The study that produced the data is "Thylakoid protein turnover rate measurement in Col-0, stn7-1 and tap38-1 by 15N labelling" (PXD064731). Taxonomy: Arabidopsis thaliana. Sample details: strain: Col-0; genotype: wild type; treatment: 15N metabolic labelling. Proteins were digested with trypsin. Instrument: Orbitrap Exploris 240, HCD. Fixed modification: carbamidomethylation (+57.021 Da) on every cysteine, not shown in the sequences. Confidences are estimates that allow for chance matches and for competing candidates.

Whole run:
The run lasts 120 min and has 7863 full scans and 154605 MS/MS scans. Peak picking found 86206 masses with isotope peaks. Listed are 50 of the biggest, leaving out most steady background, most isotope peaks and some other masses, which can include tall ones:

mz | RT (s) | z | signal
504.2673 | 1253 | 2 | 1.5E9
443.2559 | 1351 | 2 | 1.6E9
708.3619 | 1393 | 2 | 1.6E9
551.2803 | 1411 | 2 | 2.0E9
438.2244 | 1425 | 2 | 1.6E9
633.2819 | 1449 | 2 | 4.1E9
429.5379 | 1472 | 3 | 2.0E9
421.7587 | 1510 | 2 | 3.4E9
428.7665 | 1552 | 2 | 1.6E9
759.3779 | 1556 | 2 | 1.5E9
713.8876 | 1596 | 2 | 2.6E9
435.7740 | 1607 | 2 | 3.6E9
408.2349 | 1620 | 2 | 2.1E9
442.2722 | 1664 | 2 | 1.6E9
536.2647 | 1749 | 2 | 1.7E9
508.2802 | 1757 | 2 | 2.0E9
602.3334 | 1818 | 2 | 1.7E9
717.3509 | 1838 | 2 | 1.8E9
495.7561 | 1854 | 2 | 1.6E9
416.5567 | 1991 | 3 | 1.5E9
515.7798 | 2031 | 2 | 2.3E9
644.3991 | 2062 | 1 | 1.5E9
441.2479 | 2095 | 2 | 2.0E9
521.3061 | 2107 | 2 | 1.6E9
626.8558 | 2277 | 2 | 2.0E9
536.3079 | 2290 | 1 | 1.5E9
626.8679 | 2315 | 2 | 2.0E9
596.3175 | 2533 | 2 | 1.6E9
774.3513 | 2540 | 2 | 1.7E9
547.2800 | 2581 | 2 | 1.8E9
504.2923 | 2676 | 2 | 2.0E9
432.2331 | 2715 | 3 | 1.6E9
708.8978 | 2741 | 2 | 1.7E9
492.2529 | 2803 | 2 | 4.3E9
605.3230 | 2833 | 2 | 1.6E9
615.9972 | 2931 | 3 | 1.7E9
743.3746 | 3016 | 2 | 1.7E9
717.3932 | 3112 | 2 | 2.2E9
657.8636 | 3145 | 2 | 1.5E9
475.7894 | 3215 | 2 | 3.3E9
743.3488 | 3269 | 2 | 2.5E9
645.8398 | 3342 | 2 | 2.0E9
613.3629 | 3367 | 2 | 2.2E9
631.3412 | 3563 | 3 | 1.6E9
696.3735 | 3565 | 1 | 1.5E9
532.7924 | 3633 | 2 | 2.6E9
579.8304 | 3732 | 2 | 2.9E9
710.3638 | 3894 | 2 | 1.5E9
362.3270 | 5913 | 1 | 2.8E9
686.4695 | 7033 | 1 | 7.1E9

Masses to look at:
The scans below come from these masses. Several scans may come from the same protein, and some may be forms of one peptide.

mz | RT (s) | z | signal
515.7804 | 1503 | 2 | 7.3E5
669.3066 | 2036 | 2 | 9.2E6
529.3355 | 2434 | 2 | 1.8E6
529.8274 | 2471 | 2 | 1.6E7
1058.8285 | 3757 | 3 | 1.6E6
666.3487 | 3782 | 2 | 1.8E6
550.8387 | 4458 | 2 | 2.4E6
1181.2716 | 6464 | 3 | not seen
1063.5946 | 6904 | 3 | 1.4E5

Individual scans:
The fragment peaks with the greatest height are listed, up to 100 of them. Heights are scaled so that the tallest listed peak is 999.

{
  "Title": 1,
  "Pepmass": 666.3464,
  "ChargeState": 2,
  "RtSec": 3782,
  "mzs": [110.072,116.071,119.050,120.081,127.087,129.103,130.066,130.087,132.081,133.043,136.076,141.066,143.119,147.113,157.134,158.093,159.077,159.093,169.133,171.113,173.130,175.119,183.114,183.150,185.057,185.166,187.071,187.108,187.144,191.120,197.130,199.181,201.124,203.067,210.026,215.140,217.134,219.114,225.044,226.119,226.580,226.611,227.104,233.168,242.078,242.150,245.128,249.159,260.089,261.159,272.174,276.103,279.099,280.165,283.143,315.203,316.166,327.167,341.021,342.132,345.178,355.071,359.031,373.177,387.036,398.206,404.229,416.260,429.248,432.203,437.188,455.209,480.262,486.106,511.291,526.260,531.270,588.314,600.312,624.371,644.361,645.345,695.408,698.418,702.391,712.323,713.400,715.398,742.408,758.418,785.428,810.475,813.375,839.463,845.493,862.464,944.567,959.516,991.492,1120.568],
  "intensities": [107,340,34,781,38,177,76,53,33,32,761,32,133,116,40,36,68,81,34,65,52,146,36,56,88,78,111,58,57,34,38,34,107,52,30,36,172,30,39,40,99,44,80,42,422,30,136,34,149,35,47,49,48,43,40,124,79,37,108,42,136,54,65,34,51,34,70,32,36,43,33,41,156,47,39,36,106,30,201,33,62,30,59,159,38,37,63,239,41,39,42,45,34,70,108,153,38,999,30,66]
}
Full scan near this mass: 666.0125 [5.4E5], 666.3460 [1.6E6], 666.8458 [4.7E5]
Possible peptides: {"DSGIPFAIVRPC": "99%"}
Fragment ions: 120.081 (F immonium) | 133.043 (C(cam) immonium) | 185.057 (b2-H2O+) | 203.067 (b2+) | 242.078 (b3-H2O+) | 260.089 (b3+) | 276.103 (y2+) | 316.166 (internal PFA) | 345.178 (a4+) | 373.177 (b4+) | 432.203 (y3+) | 480.262 (y8++) | 531.270 (y4+) | 600.312 (y11-NH3++) | 644.361 (y5+) | 715.398 (y6+) | 862.464 (y7+) | 959.516 (y8+)

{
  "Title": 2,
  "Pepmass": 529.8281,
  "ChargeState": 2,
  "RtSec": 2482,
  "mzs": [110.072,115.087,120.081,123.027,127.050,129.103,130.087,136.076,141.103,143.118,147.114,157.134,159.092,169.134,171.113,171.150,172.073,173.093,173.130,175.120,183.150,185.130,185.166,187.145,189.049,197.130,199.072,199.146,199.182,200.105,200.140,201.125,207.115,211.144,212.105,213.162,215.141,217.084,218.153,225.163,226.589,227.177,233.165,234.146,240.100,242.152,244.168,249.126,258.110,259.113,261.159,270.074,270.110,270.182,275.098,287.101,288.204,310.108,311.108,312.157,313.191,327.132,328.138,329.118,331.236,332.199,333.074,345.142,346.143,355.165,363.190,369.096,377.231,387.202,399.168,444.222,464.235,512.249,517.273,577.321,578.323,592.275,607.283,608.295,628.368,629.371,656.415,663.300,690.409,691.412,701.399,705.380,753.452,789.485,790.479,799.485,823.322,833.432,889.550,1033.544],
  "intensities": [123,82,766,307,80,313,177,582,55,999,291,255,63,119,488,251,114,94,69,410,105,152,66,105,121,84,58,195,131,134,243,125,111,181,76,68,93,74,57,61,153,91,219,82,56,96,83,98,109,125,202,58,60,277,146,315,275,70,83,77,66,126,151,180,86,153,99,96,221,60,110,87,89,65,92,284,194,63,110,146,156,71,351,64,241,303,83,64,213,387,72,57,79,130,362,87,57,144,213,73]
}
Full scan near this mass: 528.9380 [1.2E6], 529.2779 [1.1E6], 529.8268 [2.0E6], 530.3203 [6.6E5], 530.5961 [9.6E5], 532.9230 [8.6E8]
Possible peptides: {"GIVVLITSQ[Deamidated]K": "98%"}
Fragment ions: 129.103 (y1-H2O+) | 130.087 (y1-NH3+) | 143.118 (a2+) | 147.114 (y1+) | 171.113 (b2+) | 270.182 (b3+) | 363.190 (y3+) | 464.235 (y4+) | 577.321 (y5+) | 690.409 (y6+) | 789.485 (y7+)

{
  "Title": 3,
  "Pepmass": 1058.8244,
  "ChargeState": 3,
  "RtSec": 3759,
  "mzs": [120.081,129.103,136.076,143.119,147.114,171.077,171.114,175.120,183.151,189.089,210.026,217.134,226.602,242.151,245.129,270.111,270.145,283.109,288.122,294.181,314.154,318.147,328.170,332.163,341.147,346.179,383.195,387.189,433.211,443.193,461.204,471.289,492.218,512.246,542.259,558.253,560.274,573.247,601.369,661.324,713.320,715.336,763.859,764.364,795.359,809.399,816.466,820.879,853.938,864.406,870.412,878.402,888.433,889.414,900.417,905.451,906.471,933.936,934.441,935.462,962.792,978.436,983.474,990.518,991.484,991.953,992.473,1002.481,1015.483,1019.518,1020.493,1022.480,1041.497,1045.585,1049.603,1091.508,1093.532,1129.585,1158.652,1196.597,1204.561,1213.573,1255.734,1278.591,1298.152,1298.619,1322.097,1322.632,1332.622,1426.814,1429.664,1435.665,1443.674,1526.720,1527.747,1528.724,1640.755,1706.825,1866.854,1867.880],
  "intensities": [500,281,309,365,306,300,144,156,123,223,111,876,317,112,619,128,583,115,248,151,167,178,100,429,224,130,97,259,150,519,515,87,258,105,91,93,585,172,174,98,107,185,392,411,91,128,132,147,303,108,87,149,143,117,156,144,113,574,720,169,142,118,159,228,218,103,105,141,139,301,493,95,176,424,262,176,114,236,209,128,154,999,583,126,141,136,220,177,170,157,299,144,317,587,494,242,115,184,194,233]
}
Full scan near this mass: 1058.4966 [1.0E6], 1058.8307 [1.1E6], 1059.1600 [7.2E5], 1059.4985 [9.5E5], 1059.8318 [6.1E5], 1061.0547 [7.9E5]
Possible peptides: {"STVPFSEPFTVDPENPPPEKDYNEYFK as its M+1 isotope": "85%"}
Fragment ions: 120.081 (F immonium) | 129.103 (y1-H2O+) | 136.076 (Y immonium) | 147.114 (y1+) | 171.077 (b2-H2O+) | 189.089 (b2+) | 270.145 (b3-H2O+) | 294.181 (y2+) | 314.154 (internal PFS-H2O) | 328.170 (internal PFT-H2O) | 332.163 (internal PFS) | 341.147 (internal PEN) | 346.179 (internal PFT) | 461.204 (internal PFSE) | 560.274 (internal PFTVD) | 715.336 (y11++) | 763.859 (y12++) | 764.364 (y12++ isotope) | 820.879 (y13++) | 933.936 (y15++) | 934.441 (y15++ isotope) | 978.436 (y7+) | 992.473 (b9+) | 1091.508 (y18++) | 1093.532 (b10+) | 1204.561 (y20-H2O++) | 1213.573 (y20++) | 1332.622 (y10+) | 1429.664 (y11+) | 1443.674 (y24++) | 1526.720 (y12+) | 1640.755 (y13+) | 1866.854 (y15+)

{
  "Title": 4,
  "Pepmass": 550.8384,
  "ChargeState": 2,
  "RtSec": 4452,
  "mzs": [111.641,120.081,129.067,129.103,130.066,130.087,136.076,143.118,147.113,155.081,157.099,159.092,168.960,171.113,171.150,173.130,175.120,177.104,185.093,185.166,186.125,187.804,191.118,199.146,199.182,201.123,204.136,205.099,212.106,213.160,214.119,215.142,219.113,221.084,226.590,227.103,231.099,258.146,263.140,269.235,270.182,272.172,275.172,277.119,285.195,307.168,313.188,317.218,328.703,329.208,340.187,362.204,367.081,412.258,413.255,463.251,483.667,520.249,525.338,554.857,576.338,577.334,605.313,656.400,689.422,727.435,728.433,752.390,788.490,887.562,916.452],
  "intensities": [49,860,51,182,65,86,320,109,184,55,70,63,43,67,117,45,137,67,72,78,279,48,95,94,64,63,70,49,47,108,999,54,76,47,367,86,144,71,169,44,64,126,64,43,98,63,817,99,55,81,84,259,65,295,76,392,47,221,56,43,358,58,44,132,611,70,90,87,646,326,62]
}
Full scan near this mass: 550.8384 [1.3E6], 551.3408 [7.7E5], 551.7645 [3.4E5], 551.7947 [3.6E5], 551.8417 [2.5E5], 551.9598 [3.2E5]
Possible peptides: {"[Carbamyl]-GIVVLITSQK": "85%"}
Fragment ions: 129.103 (y1-H2O+) | 130.087 (y1-NH3+) | 147.113 (y1+) | 171.150 (internal VV-CO) | 185.166 (internal IV-CO) | 186.125 (a2+) | 199.146 (internal VV) | 213.160 (internal IV) | 214.119 (b2+) | 258.146 (y2-NH3+) | 275.172 (y2+) | 285.195 (a3+) | 313.188 (b3+) | 362.204 (y3+) | 412.258 (b4+) | 463.251 (y4+) | 525.338 (b5+) | 576.338 (y5+) | 689.422 (y6+) | 788.490 (y7+) | 887.562 (y8+)

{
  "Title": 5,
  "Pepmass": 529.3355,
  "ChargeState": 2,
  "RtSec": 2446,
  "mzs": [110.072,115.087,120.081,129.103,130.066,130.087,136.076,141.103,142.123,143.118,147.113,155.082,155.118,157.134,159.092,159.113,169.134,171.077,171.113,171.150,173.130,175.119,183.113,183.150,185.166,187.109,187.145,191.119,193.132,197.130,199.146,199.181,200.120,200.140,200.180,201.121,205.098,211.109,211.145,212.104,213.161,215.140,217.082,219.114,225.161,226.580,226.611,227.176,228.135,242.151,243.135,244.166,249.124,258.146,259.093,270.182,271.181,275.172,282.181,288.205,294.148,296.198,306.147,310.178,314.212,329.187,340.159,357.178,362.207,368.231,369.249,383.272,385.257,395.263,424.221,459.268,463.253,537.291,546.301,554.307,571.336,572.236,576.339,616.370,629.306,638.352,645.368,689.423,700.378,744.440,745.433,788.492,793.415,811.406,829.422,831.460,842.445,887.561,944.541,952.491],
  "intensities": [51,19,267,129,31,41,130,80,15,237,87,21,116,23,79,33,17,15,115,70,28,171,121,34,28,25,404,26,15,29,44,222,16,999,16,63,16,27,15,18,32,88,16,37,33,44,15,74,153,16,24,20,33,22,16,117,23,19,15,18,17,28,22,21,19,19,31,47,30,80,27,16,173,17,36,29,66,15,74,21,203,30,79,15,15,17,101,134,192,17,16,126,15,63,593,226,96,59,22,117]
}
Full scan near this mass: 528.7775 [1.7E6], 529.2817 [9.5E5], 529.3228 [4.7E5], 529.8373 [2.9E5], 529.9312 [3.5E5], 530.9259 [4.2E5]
Compared with scan 2, the neutral mass is about 0.99 Da lighter. Recurring here: scan 2's b2+, b3+ and y1+. Moved by the same mass: scan 2's y3+ to 362.207, y4+ to 463.253, y5+ to 576.339, y6+ to 689.423, y7+ to 788.492.
Possible peptides: {"GIVVLITSQK": "99%"}
Fragment ions: 129.103 (y1-H2O+) | 130.087 (y1-NH3+) | 143.118 (a2+) | 147.113 (y1+) | 171.113 (b2+) | 258.146 (y2-NH3+) | 270.182 (b3+) | 275.172 (y2+) | 362.207 (y3+) | 369.249 (b4+) | 463.253 (y4+) | 576.339 (y5+) | 689.423 (y6+) | 788.492 (y7+) | 887.561 (y8+)
Another precursor seems to contribute: NIEEWPLR, 2+, precursor 528.78. Ions: 175.119 (y1+) | 228.135 (b2+) | 288.205 (y2+) | 357.178 (b3+) | 385.257 (y3+) | 571.336 (y4+) | 700.378 (y5+) | 829.422 (y6+)

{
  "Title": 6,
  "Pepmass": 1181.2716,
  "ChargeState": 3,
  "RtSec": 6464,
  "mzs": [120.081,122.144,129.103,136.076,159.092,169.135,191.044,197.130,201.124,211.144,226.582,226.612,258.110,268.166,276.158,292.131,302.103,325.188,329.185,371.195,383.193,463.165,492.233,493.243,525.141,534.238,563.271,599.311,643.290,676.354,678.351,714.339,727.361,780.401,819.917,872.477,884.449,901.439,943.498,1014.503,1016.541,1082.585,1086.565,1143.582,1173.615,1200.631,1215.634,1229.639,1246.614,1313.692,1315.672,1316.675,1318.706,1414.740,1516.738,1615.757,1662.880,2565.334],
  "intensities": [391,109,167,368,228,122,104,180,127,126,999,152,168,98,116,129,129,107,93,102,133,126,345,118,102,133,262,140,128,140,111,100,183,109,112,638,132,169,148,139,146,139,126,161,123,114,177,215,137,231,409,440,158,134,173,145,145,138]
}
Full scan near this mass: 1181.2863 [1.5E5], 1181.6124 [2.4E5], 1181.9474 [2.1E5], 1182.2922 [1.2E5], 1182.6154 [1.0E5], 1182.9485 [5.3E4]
Possible peptides: {"EGAITGGPAFIEAVGENILDATVSEN[Deamidated]LPVLATDEK": "45%", "EGAITGGPAFIEAVGEN[Deamidated]ILDATVSENLPVLATDEK": "20%", "EGAITGGPAFIEAVGENILDATVSENLPVLATDEK as its M+1 isotope": "20%"}
Fragment ions (best match): 120.081 (F immonium) | 129.103 (y1-H2O+) | 258.110 (b3+) | 276.158 (y2+) | 329.185 (internal ITGG) | 371.195 (b4+) | 492.233 (y4+) | 563.271 (y5+) | 676.354 (y6+) | 872.477 (y8+) | 901.439 (b10+) | 1082.585 (y10-H2O+) | 1086.565 (y20++) | 1143.582 (b12+) | 1229.639 (y11+) | 1313.692 (b14+) | 1316.675 (y12+)

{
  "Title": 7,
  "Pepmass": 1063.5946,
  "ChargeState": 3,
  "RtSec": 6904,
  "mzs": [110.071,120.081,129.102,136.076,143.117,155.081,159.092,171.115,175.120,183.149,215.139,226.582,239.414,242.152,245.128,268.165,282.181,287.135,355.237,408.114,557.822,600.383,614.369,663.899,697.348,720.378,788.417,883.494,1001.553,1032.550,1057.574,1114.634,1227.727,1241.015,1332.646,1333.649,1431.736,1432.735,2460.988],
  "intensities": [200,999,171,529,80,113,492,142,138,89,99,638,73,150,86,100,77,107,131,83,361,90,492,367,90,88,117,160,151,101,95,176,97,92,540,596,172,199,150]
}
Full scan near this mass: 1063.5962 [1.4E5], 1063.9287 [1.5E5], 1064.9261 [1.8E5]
Possible peptides: {"RGQFSLVVGGLLVIAFVVPMAQYFAYVSR as its M+1 isotope": "90%"}
Fragment ions: 120.081 (F immonium) | 136.076 (Y immonium) | 143.117 (internal GL-CO) | 171.115 (internal GL) | 175.120 (y1+) | 245.128 (b4++) | 557.822 (b11++) | 614.369 (b12++) | 663.899 (b13++) | 1001.553 (b10+) | 1057.574 (precursor-NH3+++) | 1114.634 (b11+) | 1227.727 (b12+) | 1332.646 (y11+) | 1333.649 (y11+ isotope) | 1431.736 (y12+) | 1432.735 (y12+ isotope)

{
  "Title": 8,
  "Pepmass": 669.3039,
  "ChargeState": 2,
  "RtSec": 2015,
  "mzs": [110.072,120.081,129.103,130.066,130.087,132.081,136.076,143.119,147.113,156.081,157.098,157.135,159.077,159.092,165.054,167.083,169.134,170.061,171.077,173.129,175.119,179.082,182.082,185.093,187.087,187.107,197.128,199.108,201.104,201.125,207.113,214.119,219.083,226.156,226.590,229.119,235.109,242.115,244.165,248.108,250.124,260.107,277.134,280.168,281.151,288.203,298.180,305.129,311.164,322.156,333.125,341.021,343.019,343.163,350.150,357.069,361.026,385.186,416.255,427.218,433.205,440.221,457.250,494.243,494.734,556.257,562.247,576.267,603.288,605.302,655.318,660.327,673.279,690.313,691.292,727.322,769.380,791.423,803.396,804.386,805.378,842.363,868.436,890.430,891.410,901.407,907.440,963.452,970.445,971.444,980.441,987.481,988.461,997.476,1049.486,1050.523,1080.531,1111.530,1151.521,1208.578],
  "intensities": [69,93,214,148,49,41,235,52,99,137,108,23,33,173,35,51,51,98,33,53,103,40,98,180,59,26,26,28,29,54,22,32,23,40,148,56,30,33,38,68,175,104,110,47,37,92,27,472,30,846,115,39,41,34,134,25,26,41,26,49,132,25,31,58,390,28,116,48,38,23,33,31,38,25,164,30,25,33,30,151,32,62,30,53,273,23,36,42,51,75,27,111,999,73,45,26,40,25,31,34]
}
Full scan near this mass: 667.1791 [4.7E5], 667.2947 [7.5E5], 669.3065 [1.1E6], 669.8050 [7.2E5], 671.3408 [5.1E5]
Possible peptides: {"WYPSIEEGNN[Deamidated]K": "80%", "WYPSIEEGN[Deamidated]NK": "15%"}
Fragment ions (best match): 129.103 (y1-H2O+) | 130.087 (y1-NH3+) | 136.076 (Y immonium) | 147.113 (y1+) | 157.098 (internal PS-CO) | 159.092 (W immonium) | 167.083 (internal PS-H2O) | 173.129 (internal SI-CO) | 185.093 (internal PS) | 201.125 (internal SI) | 280.168 (internal PSI-H2O) | 298.180 (internal PSI) | 322.156 (a2+) | 350.150 (b2+) | 427.218 (internal PSIE) | 433.205 (y4+) | 494.734 (y9++) | 562.247 (y5+) | 576.267 (y10++) | 673.279 (y6-H2O+) | 691.292 (y6+) | 804.386 (y7+) | 891.410 (y8+) | 970.445 (y9-H2O+) | 971.444 (y9-NH3+) | 988.461 (y9+) | 1151.521 (y10+)

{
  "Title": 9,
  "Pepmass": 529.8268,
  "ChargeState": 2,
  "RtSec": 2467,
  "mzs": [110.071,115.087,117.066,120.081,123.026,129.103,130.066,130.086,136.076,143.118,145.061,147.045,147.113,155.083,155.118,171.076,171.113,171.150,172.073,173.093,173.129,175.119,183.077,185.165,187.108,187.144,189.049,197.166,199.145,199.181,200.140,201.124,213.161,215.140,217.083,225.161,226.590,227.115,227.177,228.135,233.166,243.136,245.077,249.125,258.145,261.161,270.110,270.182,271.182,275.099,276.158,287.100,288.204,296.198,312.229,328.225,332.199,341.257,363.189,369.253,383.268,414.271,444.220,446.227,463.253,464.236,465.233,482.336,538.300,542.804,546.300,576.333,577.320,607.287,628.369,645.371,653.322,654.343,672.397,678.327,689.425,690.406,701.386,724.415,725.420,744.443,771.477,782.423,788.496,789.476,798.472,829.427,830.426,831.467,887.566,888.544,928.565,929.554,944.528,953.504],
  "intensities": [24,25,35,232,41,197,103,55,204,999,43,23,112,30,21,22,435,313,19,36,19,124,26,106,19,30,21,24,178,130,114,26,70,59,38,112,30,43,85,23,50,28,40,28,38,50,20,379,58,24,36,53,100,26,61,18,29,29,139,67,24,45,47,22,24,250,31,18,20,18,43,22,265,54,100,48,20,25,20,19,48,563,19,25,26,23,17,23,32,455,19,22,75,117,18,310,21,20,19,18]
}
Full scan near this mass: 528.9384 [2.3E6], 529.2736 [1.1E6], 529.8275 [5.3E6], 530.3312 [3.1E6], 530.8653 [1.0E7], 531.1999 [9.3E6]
The same precursor as scan 2 and at about the same time. Shared peaks include that scan's b2+, b3+, y1+, y3+, y4+, y5+, y6+ and y7+.
Possible peptides: {"GIVVLITSQ[Deamidated]K": "99%"}
Fragment ions: 129.103 (y1-H2O+) | 130.086 (y1-NH3+) | 143.118 (a2+) | 147.113 (y1+) | 171.113 (b2+) | 171.150 (internal VV-CO) | 185.165 (internal IV-CO) | 187.144 (internal IT-CO) | 199.145 (internal VV) | 199.181 (internal LI-CO) | 213.161 (internal IV) | 215.140 (internal IT) | 217.083 (internal SQ[Deamidated]) | 227.177 (internal LI) | 258.145 (y2-H2O+) | 270.182 (b3+) | 276.158 (y2+) | 312.229 (internal IVV) | 328.225 (internal LIT) | 341.257 (a4+) | 363.189 (y3+) | 369.253 (b4+) | 446.227 (y4-H2O+) | 464.236 (y4+) | 482.336 (b5+) | 577.320 (y5+) | 672.397 (y6-H2O+) | 690.406 (y6+) | 789.476 (y7+) | 888.544 (y8+)

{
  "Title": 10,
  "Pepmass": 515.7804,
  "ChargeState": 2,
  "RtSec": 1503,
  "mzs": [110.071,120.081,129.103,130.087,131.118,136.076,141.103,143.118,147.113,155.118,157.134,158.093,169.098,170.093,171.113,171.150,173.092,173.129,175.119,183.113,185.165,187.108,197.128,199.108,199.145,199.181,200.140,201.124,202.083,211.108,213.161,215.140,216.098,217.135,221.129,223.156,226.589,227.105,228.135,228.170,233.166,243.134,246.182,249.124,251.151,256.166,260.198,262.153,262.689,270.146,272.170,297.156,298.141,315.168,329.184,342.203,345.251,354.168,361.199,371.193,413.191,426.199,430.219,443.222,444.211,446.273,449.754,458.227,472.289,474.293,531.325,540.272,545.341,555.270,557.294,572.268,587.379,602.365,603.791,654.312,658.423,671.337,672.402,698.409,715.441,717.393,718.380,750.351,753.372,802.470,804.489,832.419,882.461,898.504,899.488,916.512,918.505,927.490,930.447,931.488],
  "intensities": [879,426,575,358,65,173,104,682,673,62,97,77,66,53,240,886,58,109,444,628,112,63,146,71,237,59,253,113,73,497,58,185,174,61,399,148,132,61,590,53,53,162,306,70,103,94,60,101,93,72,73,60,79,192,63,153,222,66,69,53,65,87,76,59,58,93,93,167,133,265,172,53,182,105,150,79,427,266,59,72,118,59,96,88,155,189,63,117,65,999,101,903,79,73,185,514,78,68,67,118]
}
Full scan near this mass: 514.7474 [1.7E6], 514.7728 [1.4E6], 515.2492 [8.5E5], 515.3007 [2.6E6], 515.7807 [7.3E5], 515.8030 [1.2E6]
Possible peptides: {"VVDDAGVLSR": "99%"}
Fragment ions: 158.093 (y1-NH3+) | 171.150 (a2+) | 175.119 (y1+) | 199.145 (b2+) | 262.153 (y2+) | 531.325 (y5+) | 602.365 (y6+) | 717.393 (y7+) | 832.419 (y8+) | 931.488 (y9+)

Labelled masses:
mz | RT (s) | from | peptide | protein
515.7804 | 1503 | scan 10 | VVDDAGVLSR | At1g54780
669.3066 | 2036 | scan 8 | WYPSIEEGNN[Deamidated]K (site uncertain) | At1g54780
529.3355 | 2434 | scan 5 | GIVVLITSQK | At1g54780
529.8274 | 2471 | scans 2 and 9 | GIVVLITSQ[Deamidated]K | At1g54780
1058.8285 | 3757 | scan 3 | STVPFSEPFTVDPENPPPEKDYNEYFK as its M+1 isotope | -
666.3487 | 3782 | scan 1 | DSGIPFAIVRPC | hypothetical protein (A0A7G2EZ78)
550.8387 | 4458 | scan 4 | [Carbamyl]-GIVVLITSQK | At1g54780
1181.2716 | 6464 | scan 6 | EGAITGGPAFIEAVGENILDATVSEN[Deamidated]LPVLATDEK (modification uncertain) | At1g54780
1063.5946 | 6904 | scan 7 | RGQFSLVVGGLLVIAFVVPMAQYFAYVSR as its M+1 isotope | At1g54780

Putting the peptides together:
- Scans 2, 4, 5, 6, 7, 8, 9 and 10: 5 peptides of UPF0603 protein At1g54780, chloroplastic (At1g54780, Q9ZVL6). These scans cover residues 100-109, 155-210 and 256-284 of its 285 residues.